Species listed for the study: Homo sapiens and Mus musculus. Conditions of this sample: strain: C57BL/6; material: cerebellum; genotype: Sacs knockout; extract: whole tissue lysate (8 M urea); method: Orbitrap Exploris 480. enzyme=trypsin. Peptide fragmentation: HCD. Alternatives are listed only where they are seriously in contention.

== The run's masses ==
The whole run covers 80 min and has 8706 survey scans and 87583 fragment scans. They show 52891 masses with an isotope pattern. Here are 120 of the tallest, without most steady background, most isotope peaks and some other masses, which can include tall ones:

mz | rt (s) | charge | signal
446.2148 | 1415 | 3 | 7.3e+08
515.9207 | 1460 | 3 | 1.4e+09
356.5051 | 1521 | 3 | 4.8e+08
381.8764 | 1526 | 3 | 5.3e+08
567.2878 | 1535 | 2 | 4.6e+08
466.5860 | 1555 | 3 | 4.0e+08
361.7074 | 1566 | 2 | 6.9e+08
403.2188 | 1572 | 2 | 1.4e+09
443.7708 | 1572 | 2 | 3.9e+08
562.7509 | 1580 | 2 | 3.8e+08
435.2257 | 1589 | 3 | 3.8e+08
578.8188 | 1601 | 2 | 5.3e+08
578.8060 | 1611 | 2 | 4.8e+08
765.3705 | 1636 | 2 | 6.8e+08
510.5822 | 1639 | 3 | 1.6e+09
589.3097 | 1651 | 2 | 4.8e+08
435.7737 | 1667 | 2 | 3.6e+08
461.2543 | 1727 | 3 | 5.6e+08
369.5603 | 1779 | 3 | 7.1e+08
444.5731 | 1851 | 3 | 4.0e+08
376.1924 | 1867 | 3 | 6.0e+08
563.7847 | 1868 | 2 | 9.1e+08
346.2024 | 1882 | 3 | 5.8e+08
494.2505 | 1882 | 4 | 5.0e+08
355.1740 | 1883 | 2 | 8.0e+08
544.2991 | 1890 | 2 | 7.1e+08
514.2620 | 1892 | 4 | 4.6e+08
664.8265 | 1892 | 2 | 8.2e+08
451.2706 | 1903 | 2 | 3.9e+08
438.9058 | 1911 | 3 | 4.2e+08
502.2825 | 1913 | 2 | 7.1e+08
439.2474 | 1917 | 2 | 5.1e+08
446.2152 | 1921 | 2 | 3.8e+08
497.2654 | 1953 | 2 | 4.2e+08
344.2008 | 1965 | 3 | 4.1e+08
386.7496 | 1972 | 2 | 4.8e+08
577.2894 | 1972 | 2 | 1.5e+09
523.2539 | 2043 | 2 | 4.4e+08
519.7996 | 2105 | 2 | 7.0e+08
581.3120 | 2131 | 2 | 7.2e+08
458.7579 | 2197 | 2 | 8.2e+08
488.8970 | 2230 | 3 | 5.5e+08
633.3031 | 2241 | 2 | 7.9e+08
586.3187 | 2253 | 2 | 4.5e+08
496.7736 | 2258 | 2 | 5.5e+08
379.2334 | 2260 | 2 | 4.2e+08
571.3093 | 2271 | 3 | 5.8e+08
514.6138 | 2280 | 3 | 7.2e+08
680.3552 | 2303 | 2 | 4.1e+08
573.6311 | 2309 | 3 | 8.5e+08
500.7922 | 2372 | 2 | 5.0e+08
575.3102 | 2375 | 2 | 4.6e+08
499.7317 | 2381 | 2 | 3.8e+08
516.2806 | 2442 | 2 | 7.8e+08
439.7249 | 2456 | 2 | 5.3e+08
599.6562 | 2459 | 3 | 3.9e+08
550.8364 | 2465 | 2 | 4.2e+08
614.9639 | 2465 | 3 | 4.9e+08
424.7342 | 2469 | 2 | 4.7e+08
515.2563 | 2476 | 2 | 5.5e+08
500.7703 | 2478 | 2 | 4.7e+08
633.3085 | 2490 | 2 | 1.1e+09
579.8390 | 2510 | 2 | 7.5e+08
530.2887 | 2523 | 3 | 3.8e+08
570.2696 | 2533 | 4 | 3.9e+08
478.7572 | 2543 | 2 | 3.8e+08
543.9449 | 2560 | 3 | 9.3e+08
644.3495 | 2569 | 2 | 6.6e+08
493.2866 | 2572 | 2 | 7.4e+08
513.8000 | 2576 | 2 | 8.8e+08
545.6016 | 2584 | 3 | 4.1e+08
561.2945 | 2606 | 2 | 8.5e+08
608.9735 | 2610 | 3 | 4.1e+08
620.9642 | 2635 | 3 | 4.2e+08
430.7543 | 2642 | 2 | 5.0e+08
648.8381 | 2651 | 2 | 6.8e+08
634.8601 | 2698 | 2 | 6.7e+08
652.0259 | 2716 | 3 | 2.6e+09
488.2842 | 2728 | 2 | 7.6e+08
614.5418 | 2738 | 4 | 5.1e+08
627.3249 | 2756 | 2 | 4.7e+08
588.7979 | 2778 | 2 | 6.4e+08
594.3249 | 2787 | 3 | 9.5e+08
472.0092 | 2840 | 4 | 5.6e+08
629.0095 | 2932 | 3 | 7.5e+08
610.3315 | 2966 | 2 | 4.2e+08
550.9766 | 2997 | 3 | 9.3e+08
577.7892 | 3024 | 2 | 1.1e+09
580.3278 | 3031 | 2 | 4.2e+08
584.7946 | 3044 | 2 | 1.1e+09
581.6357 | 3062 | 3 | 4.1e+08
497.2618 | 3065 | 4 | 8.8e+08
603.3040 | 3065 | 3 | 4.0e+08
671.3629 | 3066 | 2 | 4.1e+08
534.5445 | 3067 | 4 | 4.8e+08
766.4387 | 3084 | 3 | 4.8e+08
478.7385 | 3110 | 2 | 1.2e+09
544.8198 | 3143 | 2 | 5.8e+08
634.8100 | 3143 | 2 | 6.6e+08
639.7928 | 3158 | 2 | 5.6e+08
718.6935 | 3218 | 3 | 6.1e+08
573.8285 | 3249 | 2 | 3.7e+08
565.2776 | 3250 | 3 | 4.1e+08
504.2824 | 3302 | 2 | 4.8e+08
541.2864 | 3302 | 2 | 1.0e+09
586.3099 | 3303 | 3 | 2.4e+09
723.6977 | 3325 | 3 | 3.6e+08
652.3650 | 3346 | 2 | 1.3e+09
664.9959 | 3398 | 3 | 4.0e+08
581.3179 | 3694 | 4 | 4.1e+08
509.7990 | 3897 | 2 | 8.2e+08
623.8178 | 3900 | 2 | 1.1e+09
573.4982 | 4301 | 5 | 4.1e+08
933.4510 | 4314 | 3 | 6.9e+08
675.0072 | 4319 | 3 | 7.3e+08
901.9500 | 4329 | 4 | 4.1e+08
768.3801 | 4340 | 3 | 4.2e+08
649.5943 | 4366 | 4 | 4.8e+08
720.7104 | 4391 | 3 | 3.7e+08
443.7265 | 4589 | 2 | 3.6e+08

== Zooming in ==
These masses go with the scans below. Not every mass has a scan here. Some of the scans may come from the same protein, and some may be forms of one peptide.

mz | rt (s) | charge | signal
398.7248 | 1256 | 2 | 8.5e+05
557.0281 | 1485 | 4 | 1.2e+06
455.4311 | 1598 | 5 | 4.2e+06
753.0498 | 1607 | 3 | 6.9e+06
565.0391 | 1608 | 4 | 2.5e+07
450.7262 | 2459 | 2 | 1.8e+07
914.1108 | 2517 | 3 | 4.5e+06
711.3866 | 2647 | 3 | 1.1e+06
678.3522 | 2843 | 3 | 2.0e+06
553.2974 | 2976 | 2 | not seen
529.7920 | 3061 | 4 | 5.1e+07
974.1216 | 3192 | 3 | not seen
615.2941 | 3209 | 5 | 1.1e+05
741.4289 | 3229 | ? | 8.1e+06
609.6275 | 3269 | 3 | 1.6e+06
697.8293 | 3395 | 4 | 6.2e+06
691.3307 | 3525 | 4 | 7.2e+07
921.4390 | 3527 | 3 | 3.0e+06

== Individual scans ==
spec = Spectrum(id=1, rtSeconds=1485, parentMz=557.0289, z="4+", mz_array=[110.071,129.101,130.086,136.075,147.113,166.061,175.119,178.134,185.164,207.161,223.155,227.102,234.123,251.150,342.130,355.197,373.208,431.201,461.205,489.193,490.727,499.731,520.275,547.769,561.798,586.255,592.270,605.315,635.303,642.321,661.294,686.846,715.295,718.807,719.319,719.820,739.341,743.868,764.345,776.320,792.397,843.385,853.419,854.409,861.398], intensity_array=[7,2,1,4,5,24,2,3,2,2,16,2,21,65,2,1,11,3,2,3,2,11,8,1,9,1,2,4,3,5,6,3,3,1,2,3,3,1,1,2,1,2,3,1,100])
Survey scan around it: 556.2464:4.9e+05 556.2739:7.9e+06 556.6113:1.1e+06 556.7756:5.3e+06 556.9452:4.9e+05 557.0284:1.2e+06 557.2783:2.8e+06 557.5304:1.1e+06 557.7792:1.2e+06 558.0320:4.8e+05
Candidate sequences: {"RLQEDPNYSPQRFPNAHR": "probable, 90%"}
From: Large proline-rich protein BAG6 (Bag6, Q9Z1R2)
Matched peaks:
mz,ion
110.07,H immonium
136.08,Y immonium
175.12,y1
561.80,y9++
592.27,b10-NH3++
605.32,y10++
642.32,b5
686.85,y11++
743.87,y12++
792.40,y13++
853.42,b7

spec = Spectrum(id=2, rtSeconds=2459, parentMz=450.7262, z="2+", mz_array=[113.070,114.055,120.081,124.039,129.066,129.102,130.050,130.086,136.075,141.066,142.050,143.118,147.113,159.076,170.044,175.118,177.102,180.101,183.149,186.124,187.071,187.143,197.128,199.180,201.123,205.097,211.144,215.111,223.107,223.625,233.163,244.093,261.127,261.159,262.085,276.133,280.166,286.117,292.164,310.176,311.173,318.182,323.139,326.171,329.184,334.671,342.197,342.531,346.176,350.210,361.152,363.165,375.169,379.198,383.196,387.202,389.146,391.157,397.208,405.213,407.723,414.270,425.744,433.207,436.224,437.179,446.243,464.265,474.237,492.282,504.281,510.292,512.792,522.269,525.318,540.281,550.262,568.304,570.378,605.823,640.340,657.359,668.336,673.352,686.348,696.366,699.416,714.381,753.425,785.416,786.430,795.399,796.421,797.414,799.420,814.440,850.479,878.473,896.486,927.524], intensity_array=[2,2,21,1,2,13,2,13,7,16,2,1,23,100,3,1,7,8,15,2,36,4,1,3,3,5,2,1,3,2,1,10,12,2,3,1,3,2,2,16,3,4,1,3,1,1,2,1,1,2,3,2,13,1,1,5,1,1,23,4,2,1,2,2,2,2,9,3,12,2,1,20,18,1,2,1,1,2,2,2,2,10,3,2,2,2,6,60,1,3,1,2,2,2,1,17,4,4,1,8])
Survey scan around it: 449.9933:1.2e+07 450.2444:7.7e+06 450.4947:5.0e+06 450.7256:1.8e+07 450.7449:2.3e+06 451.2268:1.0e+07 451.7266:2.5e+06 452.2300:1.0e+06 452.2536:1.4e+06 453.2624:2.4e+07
Candidate sequences: {"DAGFLSYK": "secure, 99%"}
From: Contactin-associated protein-like 2 (Cntnap2, Q9CPW0)
Matched peaks:
mz,ion
120.08,F immonium
129.07,int AG
129.10,y1-H2O
130.09,y1-NH3
136.08,Y immonium
147.11,y1
159.08,a2
177.10,int GF-CO
187.07,b2
201.12,int LS
205.10,int GF
233.16,int FL-CO
244.09,b3
261.16,int FL
276.13,int AGF
292.16,y2-H2O
310.18,y2
318.18,int GFL
329.18,y5++
363.17,a4
379.20,y3-H2O
391.16,b4
397.21,y3
405.21,int GFLS
492.28,y4-H2O
510.29,y4
657.36,y5
696.37,y6-H2O
714.38,y6
785.42,y7

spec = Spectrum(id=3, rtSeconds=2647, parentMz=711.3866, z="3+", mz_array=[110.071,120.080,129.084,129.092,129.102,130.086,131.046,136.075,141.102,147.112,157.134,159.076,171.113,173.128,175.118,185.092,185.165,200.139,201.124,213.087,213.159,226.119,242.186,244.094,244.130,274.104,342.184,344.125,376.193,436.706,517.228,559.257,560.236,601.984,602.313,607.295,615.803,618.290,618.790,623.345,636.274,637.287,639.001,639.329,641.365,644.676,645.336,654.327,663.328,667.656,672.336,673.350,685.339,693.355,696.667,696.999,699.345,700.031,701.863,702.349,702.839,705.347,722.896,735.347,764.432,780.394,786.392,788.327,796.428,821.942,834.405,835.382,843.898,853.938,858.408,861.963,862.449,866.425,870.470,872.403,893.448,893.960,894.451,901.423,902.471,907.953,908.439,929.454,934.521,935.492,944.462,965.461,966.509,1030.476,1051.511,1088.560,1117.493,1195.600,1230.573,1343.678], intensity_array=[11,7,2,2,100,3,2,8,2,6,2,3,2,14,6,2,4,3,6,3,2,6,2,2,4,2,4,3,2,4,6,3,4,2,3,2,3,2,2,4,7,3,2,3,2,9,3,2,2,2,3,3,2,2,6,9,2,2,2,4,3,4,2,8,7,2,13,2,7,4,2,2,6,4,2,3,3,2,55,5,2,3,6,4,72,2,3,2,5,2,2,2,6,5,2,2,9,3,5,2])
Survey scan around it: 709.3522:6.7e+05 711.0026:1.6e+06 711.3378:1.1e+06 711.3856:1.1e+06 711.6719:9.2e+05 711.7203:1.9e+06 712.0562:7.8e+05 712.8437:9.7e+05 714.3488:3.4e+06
Candidate sequences: {"SLKPDFVLIRQHAFSM[+15.9949]AR": "secure, 99%"}
From: Synapsin-1 (Syn1, O88935)
Matched peaks:
mz,ion
110.07,H immonium
120.08,F immonium
173.13,a2
175.12,y1
201.12,b2
644.68,y16+++
673.35,y11++
722.90,y12++
764.43,y13-CH4SO++
796.43,y13++
821.94,y14-CH4SO++
835.38,y7
853.94,y14++
861.96,b15-NH3++
870.47,b15++
893.45,y15-H2O++
893.96,y15-NH3++
902.47,y15++
935.49,b16-NH3++
966.51,y16++

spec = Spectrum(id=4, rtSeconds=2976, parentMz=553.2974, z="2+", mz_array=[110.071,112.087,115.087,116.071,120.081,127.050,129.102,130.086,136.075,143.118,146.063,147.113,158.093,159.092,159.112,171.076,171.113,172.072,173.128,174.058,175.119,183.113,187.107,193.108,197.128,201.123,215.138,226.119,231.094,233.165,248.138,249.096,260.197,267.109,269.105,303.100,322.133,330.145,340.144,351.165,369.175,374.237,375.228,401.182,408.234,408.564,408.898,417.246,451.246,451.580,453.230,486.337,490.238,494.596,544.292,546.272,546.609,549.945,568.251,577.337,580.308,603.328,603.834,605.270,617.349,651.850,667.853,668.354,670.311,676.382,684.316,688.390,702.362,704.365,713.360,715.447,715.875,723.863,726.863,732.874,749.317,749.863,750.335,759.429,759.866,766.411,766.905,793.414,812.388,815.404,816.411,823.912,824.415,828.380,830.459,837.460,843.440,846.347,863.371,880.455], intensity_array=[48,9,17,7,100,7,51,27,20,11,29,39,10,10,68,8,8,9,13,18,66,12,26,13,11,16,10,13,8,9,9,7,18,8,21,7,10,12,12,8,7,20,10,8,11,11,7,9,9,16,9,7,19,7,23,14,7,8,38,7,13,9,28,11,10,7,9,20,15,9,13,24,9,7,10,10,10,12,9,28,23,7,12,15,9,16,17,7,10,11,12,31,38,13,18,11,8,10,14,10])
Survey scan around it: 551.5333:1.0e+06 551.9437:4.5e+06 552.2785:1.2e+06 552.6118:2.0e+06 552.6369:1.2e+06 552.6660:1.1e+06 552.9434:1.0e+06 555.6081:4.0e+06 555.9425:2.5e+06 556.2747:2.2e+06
Candidate sequences: {"QFAAALEDLK": "secure, 99%"}
From: Protein TANC2 (Tanc2, A2A690)
Matched peaks:
mz,ion
120.08,F immonium
129.10,y1-H2O
130.09,y1-NH3
147.11,y1
248.14,a2
260.20,y2
330.15,b3-NH3
375.23,y3
401.18,b4-NH3
544.29,precursor-H2O++
617.35,y5
688.39,y6
713.36,b7-H2O
759.43,y7
828.38,b8-H2O
830.46,y8

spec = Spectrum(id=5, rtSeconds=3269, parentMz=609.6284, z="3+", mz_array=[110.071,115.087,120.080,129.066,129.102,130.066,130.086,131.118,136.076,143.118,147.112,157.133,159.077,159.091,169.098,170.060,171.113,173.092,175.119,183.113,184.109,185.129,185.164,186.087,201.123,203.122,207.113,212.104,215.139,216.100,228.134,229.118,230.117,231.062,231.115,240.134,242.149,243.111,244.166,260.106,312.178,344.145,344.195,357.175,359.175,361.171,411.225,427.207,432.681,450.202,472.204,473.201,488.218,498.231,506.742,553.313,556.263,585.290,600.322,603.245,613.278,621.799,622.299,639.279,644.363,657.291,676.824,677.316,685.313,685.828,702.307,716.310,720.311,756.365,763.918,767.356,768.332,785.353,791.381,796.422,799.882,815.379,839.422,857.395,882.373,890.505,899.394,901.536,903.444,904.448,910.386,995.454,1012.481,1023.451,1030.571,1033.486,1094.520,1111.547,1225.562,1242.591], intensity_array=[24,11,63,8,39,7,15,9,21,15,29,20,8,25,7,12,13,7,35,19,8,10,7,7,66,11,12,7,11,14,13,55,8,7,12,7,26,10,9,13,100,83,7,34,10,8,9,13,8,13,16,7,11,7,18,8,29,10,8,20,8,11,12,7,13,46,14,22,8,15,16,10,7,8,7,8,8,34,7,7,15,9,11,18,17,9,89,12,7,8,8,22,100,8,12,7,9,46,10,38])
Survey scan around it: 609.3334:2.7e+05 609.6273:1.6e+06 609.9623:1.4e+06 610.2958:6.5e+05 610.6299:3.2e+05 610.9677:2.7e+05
Candidate sequences: {"IDDLQMVLNQTEDHR": "secure, 99%"}
From: V-type proton ATPase 116 kDa subunit a 1 (Atp6v0a1, Q9Z1G4)
Matched peaks:
mz,ion
110.07,H immonium
175.12,y1
201.12,a2
203.12,int MV-CO
228.13,int LN
229.12,b2
231.06,int DD
231.12,int MV
242.15,int LQ
243.11,int NQ
260.11,int QM
312.18,y2
344.15,b3
357.18,int DLQ
359.18,int QMV
427.21,y3
450.20,y7++
472.20,int DDLQ
473.20,int NQTE
488.22,int DLQM
498.23,y8-NH3++
506.74,y8++
585.29,b5
613.28,y10-NH3++
621.80,y10++
622.30,y10++ isotope
639.28,y5-H2O
657.29,y5
676.82,y11-H2O++
677.32,y11-NH3++
685.83,y11++
768.33,y6-NH3
785.35,y6
799.88,y13++
857.40,y14++
882.37,y7-NH3
899.39,y7
995.45,y8-NH3
1012.48,y8
1094.52,y9-NH3
1111.55,y9
1225.56,y10-NH3
1242.59,y10

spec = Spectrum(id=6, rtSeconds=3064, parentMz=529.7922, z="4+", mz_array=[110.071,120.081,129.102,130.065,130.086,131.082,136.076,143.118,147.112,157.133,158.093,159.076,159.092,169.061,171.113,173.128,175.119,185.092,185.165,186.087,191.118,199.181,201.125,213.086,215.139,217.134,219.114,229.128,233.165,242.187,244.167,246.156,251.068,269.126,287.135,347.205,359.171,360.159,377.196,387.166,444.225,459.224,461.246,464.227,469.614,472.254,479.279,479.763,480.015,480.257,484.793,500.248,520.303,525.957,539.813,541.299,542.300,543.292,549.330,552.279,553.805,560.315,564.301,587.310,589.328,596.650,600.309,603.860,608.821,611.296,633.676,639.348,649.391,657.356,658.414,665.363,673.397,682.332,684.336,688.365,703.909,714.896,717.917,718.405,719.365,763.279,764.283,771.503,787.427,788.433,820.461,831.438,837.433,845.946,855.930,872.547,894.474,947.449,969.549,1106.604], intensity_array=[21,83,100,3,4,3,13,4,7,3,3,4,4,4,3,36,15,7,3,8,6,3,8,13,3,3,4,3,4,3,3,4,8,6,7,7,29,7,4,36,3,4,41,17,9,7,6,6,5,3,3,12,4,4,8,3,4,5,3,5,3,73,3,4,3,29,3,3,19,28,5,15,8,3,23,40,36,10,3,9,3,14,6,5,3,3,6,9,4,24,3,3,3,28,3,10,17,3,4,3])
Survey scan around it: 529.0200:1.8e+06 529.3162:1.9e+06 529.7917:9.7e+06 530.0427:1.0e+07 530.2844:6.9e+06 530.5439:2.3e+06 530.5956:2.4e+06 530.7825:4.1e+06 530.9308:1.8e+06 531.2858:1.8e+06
Relative to scan 3, the neutral mass is about 16.00 Da lighter. Recurring here: scan 3's b2 and y1. Shifted by that mass, divided by the ion's charge: scan 3's y11++ to 665.36, y12++ to 714.90, y13++ to 788.43, y14++ to 845.95, y15++ to 894.47.
Candidate sequences: {"SLKPDFVLIRQHAFSMAR": "secure, 99%"}
From: Synapsin-1 (Syn1, O88935)
Matched peaks:
mz,ion
110.07,H immonium
120.08,F immonium
158.09,y1-NH3
173.13,a2
175.12,y1
185.09,int PD-CO
191.12,int AF-CO
201.13,b2
213.09,int PD
219.11,int AF
229.13,y2-NH3
242.19,int LK
246.16,y2
377.20,y3
459.22,int PDFV
464.23,y4
479.76,y16++++
480.02,y16++++ isotope
525.96,y13+++
541.30,b5
552.28,y9++
564.30,y14+++
596.65,y15+++
600.31,y10-NH3++
608.82,y10++
611.30,y5
639.35,y16+++
649.39,b11++
665.36,y11++
682.33,y6
688.37,b6
714.90,y12++
717.92,b12++
787.43,b7
788.43,y13++
837.43,y14-NH3++
845.95,y14++
894.47,y15++
947.45,y8

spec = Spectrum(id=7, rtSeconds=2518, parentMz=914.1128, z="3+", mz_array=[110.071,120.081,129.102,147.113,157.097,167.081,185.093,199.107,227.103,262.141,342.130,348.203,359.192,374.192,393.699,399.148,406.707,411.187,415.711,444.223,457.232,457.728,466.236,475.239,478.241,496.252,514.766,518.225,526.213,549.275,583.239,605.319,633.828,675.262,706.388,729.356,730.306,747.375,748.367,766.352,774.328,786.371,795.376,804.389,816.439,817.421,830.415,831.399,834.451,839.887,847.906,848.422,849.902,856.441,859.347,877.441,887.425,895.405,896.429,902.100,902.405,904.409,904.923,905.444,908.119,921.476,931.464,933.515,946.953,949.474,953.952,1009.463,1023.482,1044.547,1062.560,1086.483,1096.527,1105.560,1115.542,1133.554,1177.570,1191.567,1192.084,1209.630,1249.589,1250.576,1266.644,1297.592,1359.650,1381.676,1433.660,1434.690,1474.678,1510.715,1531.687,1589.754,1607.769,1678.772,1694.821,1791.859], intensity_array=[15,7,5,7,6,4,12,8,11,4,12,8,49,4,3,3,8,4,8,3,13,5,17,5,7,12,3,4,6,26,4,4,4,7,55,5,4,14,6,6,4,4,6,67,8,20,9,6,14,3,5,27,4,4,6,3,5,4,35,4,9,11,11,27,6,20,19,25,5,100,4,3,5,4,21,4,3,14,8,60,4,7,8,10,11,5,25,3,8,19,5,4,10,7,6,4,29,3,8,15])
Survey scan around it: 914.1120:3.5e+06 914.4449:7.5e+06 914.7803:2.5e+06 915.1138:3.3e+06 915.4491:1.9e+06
Candidate sequences: {"TGRYAPTTTPSPEDGFEVQPLHPDK": "secure, 99%"}
From: Sodium- and chloride-dependent glycine transporter 1 (Slc6a9, P28571)
Matched peaks:
mz,ion
110.07,H immonium
120.08,F immonium
129.10,y1-H2O
147.11,y1
157.10,int PS-CO
167.08,int PS-H2O
185.09,int PS
199.11,int PT
227.10,int PE
262.14,y2
342.13,int PED
348.20,int PLH
359.19,y3
374.19,b7++
399.15,int PEDG
411.19,int PSPE
415.71,b8-H2O++
466.24,b9-H2O++
475.24,b9++
478.24,b4
496.25,y4
514.77,b10-H2O++
526.21,int PSPED
549.28,b5
583.24,int PSPEDG
605.32,y10++
633.83,y11++
675.26,int PEDGFE
706.39,y6
747.38,b7
766.35,b15++
795.38,y14-H2O++
804.39,y14++
816.44,y7-H2O
817.42,y7-NH3
830.42,b8-H2O
831.40,b8-NH3
834.45,y7
839.89,b16++
847.91,y15++
848.42,b8
887.43,y16-H2O++
895.41,b17-H2O++
896.43,y16++
904.41,b17++
908.12,precursor-H2O+++
921.48,a9
931.46,b9-H2O
933.52,y8
946.95,y17++
949.47,b9
953.95,b18++
1009.46,b19-NH3++
1044.55,y9-H2O
1062.56,y9
1096.53,y20++
1105.56,a11
1115.54,b11-H2O
1133.55,b11
1191.57,b22++
1209.63,y10
1266.64,y11
1297.59,b24++
1359.65,b13
1381.68,y12
1474.68,b14
1510.72,y13
1531.69,b15
1589.75,y14-H2O
1607.77,y14
1678.77,b16
1694.82,y15
1791.86,y16

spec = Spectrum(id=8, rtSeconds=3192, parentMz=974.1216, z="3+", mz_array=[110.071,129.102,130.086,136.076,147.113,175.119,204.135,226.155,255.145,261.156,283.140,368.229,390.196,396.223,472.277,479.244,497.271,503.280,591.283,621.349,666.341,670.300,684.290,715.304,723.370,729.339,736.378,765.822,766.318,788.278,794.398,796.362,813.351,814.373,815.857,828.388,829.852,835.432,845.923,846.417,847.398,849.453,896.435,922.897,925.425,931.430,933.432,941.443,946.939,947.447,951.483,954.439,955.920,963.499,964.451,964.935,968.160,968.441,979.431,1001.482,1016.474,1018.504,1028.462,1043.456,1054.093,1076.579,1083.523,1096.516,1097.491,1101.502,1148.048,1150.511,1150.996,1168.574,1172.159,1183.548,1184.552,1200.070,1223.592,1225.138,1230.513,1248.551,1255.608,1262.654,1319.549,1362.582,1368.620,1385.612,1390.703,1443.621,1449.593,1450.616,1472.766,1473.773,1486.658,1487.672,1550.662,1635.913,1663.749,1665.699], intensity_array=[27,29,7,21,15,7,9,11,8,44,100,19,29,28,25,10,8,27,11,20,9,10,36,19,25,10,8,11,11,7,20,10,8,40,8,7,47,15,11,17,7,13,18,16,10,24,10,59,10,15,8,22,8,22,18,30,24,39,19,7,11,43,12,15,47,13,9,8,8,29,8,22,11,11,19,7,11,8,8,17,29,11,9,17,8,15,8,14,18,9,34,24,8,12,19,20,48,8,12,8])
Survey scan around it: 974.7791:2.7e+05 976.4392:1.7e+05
Candidate sequences: {"RGGAGGWSPSDSDHYQWLQVDFGNRK": "probable, 90%"}
From: Contactin-associated protein-like 2 (Cntnap2, Q9CPW0)
Matched peaks:
mz,ion
110.07,H immonium
129.10,y1-H2O
130.09,y1-NH3
136.08,Y immonium
147.11,y1
621.35,y5
684.29,b14++
729.34,b8
736.38,y6
765.82,b15++
766.32,b15++ isotope
829.85,b16++
835.43,y7
845.92,y13++
846.42,y13++ isotope
922.90,b17++
946.94,y15++
947.45,y15++ isotope
963.50,y8
968.44,precursor-NH3+++
979.43,b18++
1028.46,b11
1043.46,b19++
1076.58,y9
1096.52,y18++
1097.49,b12-H2O
1150.51,b21++
1230.51,b13
1262.65,y10
1390.70,y11

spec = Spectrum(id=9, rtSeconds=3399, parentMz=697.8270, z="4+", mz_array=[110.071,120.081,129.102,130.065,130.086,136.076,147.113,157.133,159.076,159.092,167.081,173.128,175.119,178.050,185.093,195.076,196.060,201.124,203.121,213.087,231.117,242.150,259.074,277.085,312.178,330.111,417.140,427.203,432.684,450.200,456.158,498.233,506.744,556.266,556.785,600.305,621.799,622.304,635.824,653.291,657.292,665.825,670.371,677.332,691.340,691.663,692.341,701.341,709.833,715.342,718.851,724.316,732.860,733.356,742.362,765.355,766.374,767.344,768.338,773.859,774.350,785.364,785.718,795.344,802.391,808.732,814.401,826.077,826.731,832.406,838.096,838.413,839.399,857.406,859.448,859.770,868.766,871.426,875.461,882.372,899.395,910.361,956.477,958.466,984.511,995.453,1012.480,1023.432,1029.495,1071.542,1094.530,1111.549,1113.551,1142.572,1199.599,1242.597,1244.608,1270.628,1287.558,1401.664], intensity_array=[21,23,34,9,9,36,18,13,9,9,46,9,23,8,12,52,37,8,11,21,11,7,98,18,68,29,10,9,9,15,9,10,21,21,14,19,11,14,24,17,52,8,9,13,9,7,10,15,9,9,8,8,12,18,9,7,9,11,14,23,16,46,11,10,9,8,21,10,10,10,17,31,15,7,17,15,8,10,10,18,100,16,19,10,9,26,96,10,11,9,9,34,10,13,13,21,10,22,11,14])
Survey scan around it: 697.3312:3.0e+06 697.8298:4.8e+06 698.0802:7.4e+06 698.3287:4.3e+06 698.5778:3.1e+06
Against scan 5, this peptide measures about 961.42 Da heavier. Shared peaks include that scan's y7, y7++, y8, y8++, y9, y10, y10++ and y14++.
Candidate sequences: {"EM[+15.9949]ASGVNTRIDDLQMVLNQTEDHR": "secure, 99%"}
From: V-type proton ATPase 116 kDa subunit a 1 (Atp6v0a1, Q9Z1G4)
Matched peaks:
mz,ion
110.07,H immonium
159.08,int AS
175.12,y1
203.12,int MV-CO
213.09,b2-CH4SO
231.12,int MV
242.15,int LQ
259.07,b2-H2O
277.09,b2
312.18,y2
330.11,b3-H2O
417.14,b4-H2O
427.20,y3
450.20,y7++
498.23,y8-NH3++
506.74,y8++
621.80,y10++
622.30,y10++ isotope
653.29,b12++
657.29,y5
709.83,b13++
733.36,y18+++
742.36,y12++
765.36,b14-NH3++
766.37,y19+++
767.34,y6-H2O
773.86,b14++
785.36,y6
814.40,y21+++
857.41,y14++
882.37,y7-NH3
899.40,y7
995.45,y8-NH3
1012.48,y8
1094.53,y9-NH3
1111.55,y9
1242.60,y10
1287.56,b12-H2O

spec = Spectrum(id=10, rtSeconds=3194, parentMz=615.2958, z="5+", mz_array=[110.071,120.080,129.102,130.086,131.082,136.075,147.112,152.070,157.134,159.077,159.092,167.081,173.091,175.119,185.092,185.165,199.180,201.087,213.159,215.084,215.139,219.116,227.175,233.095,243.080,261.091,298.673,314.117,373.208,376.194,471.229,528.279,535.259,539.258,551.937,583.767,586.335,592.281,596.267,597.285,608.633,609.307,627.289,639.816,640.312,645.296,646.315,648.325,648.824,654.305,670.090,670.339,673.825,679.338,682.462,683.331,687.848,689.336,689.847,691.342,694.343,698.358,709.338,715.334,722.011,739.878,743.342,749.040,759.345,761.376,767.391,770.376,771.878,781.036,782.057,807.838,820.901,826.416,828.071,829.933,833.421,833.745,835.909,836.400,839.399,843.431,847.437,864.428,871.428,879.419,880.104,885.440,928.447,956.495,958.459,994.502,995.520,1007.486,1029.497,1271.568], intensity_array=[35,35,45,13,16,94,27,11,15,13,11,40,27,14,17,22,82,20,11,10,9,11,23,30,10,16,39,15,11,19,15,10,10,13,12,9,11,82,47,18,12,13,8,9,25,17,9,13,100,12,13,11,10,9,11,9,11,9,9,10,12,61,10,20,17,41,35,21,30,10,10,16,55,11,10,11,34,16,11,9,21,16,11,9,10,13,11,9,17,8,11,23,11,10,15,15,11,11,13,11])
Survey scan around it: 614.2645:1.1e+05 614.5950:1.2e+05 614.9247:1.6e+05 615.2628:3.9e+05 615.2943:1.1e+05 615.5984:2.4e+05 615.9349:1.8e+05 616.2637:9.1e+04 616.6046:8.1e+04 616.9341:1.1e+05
Against scan 9, this peptide measures about 284.16 Da heavier. Shared peaks include that scan's y1. Moved by the same mass, divided by the ion's charge: scan 9's y7++ to 592.28 (y9++ here), y8++ to 648.82 (y10++ here).
Candidate sequences: {"EMASGVNTRIDDLQM[+15.9949]VLNQTEDHRQR": "secure, 99%"}
From: V-type proton ATPase 116 kDa subunit a 1 (Atp6v0a1, Q9Z1G4)
Matched peaks:
mz,ion
110.07,H immonium
175.12,y1
233.10,a2
243.08,b2-H2O
261.09,b2
298.67,y4++
314.12,b3-H2O
471.23,y7++
535.26,y8++
583.77,y9-NH3++
592.28,y9++
639.82,y10-H2O++
640.31,y10-NH3++
645.30,b12++
648.82,y10++
689.85,y11-NH3++
694.34,y5-NH3
698.36,y11++
739.88,y12-CH4SO++
771.88,y12++
833.42,y20+++
835.91,y13++
885.44,y22+++
928.45,b9-H2O
1007.49,y16++
1271.57,b12-H2O

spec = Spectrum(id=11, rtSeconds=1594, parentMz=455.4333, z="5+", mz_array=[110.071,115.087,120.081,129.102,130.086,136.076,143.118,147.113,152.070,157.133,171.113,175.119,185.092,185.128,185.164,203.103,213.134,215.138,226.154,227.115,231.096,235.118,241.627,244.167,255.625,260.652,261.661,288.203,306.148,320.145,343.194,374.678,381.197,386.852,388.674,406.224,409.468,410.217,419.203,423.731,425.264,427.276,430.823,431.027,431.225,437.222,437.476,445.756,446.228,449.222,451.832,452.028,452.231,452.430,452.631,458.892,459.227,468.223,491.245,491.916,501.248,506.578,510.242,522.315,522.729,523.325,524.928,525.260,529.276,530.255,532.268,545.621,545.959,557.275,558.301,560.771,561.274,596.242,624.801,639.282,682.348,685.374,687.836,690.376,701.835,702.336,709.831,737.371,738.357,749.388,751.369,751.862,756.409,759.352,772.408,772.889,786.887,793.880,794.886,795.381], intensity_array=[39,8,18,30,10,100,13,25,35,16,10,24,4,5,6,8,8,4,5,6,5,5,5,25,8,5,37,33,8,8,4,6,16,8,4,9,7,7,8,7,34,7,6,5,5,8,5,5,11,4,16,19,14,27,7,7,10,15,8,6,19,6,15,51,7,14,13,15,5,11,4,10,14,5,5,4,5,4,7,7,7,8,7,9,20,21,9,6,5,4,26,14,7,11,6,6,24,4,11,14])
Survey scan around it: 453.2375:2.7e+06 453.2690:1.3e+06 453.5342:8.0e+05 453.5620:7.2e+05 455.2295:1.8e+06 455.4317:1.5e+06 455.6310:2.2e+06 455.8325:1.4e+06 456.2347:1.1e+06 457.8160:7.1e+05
Candidate sequences: not identified

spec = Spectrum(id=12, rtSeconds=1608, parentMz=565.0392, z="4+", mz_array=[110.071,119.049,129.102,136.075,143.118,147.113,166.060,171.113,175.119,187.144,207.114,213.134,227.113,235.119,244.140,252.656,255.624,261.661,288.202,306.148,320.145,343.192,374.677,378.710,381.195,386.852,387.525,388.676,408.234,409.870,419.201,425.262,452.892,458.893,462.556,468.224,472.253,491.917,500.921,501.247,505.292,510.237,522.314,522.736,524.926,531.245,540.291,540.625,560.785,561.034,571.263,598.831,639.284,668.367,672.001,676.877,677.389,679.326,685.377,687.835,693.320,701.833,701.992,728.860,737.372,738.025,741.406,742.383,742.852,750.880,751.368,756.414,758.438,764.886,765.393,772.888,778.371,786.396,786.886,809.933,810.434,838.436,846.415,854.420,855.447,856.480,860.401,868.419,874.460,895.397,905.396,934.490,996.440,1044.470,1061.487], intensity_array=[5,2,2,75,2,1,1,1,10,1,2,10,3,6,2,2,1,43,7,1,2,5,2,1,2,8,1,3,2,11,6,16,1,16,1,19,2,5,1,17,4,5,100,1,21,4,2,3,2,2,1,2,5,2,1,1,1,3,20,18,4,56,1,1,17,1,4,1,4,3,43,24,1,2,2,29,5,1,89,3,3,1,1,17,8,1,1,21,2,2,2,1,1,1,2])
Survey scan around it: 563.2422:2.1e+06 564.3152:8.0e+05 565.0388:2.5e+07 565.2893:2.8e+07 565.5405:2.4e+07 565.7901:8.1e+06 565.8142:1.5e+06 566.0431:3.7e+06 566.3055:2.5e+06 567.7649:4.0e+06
Candidate sequences: {"SRHEEHERPPFVAYPHLR": "secure, 99%"}
From: Cytochrome c oxidase subunit 6A1, mitochondrial (Cox6a1, P43024)
Matched peaks:
mz,ion
110.07,H immonium
136.08,Y immonium
143.12,int VA-CO
171.11,int VA
175.12,y1
213.13,y3++
227.11,b2-NH3
235.12,int PH
244.14,b2
255.62,b4++
261.66,y4++
288.20,y2
320.15,b5++
343.19,y5++
378.71,y6++
381.20,b3
386.85,b9+++
388.68,b6++
408.23,y3-NH3
419.20,b10+++
425.26,y3
468.22,b11+++
501.25,b12+++
505.29,y4-NH3
510.24,b4
522.31,y4
522.74,b8-NH3++
524.93,b13+++
531.25,b8++
540.29,y13+++
540.63,y13+++ isotope
560.79,precursor-NH3++++
561.03,precursor-NH3++++ isotope
571.26,b9-NH3++
598.83,y10++
639.28,b5
668.37,y11-NH3++
672.00,y16+++
676.88,y11++
685.38,y5
693.32,b11-NH3++
701.83,b11++
741.41,y12++
742.85,b12-NH3++
751.37,b12++
756.41,y6
778.37,b13-NH3++
786.89,b13++
809.93,y13++
810.43,y13++ isotope
868.42,b14++
874.46,y14++
1061.49,b8

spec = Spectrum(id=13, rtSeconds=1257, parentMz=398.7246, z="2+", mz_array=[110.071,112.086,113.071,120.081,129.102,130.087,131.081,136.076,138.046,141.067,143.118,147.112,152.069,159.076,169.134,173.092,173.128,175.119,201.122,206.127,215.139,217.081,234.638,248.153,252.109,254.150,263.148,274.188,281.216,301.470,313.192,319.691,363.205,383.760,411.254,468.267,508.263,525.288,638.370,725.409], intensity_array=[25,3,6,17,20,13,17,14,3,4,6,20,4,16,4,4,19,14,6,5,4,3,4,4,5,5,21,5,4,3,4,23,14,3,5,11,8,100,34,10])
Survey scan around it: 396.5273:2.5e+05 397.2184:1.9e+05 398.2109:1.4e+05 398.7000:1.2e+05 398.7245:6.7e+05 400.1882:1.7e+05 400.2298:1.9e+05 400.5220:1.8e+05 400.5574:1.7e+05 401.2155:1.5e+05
Candidate sequences: {"SALNVHR": "uncertain, 55%", "other": "uncertain, 45%"}
From: Zinc finger protein 155 (ZNF155, Q12901, Homo sapiens) (or a close relative), if the peptide is right
Matched peaks:
mz,ion
110.07,H immonium
112.09,R-NH3 immonium
131.08,a2
141.07,b2-H2O
159.08,b2
175.12,y1
254.15,b3-H2O
263.15,y4++
319.69,y5++
508.26,y4-NH3
525.29,y4
638.37,y5

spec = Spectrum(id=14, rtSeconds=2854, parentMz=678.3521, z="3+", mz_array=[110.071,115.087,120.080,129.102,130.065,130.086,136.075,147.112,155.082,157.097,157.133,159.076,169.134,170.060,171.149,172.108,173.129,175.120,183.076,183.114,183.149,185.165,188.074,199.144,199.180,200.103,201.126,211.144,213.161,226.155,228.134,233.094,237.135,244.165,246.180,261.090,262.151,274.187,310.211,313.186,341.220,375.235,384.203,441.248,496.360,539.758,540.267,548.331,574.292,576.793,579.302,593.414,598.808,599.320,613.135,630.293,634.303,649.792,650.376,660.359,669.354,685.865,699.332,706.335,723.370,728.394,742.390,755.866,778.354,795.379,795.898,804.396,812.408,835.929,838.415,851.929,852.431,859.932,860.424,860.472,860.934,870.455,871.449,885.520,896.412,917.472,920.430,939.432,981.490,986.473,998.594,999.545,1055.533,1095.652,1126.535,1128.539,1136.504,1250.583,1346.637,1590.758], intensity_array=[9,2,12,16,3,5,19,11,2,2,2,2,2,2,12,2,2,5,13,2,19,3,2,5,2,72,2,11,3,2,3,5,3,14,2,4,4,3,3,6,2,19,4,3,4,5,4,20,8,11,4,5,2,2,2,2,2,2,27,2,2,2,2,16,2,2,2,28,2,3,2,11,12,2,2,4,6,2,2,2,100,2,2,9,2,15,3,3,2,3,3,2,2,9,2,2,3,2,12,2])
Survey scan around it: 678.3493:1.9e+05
Candidate sequences: {"AQIPIVGSN[+0.9840]GSSRFQDSRI": "secure, 98%"}
From: Sodium- and chloride-dependent glycine transporter 1 (Slc6a9, P28571)
Matched peaks:
mz,ion
120.08,F immonium
129.10,int VG-CO
157.10,int VG
172.11,a2
183.08,b2-NH3
183.15,int IP-CO
185.17,int IV-CO
200.10,b2
211.14,int IP
213.16,int IV
310.21,int PIV
313.19,b3
375.24,y3
574.29,y16+++
576.79,y10++
634.30,y11++
706.34,y13++
755.87,y14++
812.41,y15++
851.93,y16-H2O++
852.43,y16-NH3++
860.93,y16++
917.47,y17++
1250.58,y11-NH3

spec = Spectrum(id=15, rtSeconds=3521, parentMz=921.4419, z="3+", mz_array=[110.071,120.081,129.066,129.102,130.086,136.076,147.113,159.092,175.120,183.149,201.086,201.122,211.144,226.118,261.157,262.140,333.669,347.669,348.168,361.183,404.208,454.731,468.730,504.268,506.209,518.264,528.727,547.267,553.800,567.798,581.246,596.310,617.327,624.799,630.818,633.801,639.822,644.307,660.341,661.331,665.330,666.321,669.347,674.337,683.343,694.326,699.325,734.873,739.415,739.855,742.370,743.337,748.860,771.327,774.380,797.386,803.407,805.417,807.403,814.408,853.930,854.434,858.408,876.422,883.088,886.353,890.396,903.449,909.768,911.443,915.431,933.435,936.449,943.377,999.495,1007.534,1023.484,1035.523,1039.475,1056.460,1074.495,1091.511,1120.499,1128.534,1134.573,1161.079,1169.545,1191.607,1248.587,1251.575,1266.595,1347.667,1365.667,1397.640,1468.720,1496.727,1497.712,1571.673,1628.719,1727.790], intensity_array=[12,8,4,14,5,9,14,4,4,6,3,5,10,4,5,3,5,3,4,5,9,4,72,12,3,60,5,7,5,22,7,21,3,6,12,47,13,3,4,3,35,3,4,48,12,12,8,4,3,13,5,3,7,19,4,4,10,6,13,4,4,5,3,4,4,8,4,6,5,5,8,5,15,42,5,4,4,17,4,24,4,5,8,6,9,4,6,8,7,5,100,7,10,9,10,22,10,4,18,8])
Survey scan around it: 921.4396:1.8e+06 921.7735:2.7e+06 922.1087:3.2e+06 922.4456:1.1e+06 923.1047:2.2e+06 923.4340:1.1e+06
Candidate sequences: {"DGRDHIIEVVGSSMPLIGDHQDEDK": "secure, 99%"}
From: Synapsin-1 (Syn1, O88935)
Matched peaks:
mz,ion
110.07,H immonium
129.10,y1-H2O
130.09,y1-NH3
147.11,y1
183.15,int PL-CO
211.14,int PL
262.14,y2
347.67,b6++
404.21,b7++
468.73,b8++
506.21,y4
518.26,b9++
528.73,y9++
567.80,b10++
581.25,b5
596.31,b11++
624.80,y11-H2O++
630.82,b12-H2O++
633.80,y11++
639.82,b12++
674.34,b13-H2O++
683.34,b13++
694.33,b6
699.33,y12++
739.86,b14-H2O++
748.86,b14++
771.33,y6
797.39,b15++
807.40,b7
853.93,b16++
854.43,b16++ isotope
886.35,y7
915.43,precursor-H2O+++
936.45,b8
943.38,y8
1035.52,b9
1056.46,y9
1169.55,y10
1191.61,b11
1248.59,y11-H2O
1266.60,y11
1347.67,b13-H2O
1365.67,b13
1397.64,y12
1468.72,a14
1496.73,b14
1628.72,y15
1727.79,y16

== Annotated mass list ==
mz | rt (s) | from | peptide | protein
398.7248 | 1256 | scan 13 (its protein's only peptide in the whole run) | SALNVHR (uncertain) | ZNF155 (or a close relative), if the peptide is right (rests on one peptide)
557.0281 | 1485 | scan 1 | RLQEDPNYSPQRFPNAHR | Bag6
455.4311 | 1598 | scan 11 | unknown | -
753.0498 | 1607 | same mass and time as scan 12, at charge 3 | SRHEEHERPPFVAYPHLR | Cox6a1
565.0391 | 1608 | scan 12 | SRHEEHERPPFVAYPHLR | Cox6a1
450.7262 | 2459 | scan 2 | DAGFLSYK | Cntnap2
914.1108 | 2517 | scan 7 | TGRYAPTTTPSPEDGFEVQPLHPDK | Slc6a9
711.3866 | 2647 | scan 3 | SLKPDFVLIRQHAFSM[+15.9949]AR | Syn1
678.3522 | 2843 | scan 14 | AQIPIVGSN[+0.9840]GSSRFQDSRI | Slc6a9
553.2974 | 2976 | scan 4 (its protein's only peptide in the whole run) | QFAAALEDLK | Tanc2 (rests on one peptide)
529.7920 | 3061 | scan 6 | SLKPDFVLIRQHAFSMAR | Syn1
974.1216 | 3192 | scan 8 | RGGAGGWSPSDSDHYQWLQVDFGNRK | Cntnap2
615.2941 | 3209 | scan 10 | EMASGVNTRIDDLQM[+15.9949]VLNQTEDHRQR | Atp6v0a1
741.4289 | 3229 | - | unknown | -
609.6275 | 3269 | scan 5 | IDDLQMVLNQTEDHR | Atp6v0a1
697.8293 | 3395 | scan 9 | EM[+15.9949]ASGVNTRIDDLQMVLNQTEDHR | Atp6v0a1
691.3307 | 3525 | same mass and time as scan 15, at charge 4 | DGRDHIIEVVGSSMPLIGDHQDEDK | Syn1
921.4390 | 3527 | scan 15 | DGRDHIIEVVGSSMPLIGDHQDEDK | Syn1

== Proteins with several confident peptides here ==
- Scans 2 and 8: 2 peptides of Contactin-associated protein-like 2 (Cntnap2, Q9CPW0). These scans cover residues 68-93 and 755-762 of its 1332 residues.
- Scans 3, 6 and 15: 2 peptides of Synapsin-1 (Syn1, O88935). These scans cover residues 177-194 and 379-403 of its 706 residues.
- Scans 5, 9 and 10: 3 peptides of V-type proton ATPase 116 kDa subunit a 1 (Atp6v0a1, Q9Z1G4). These scans cover residues 263-288 of its 839 residues.
- Scans 7 and 14: 2 peptides of Sodium- and chloride-dependent glycine transporter 1 (Slc6a9, P28571). These scans cover residues 649-692 of its 692 residues.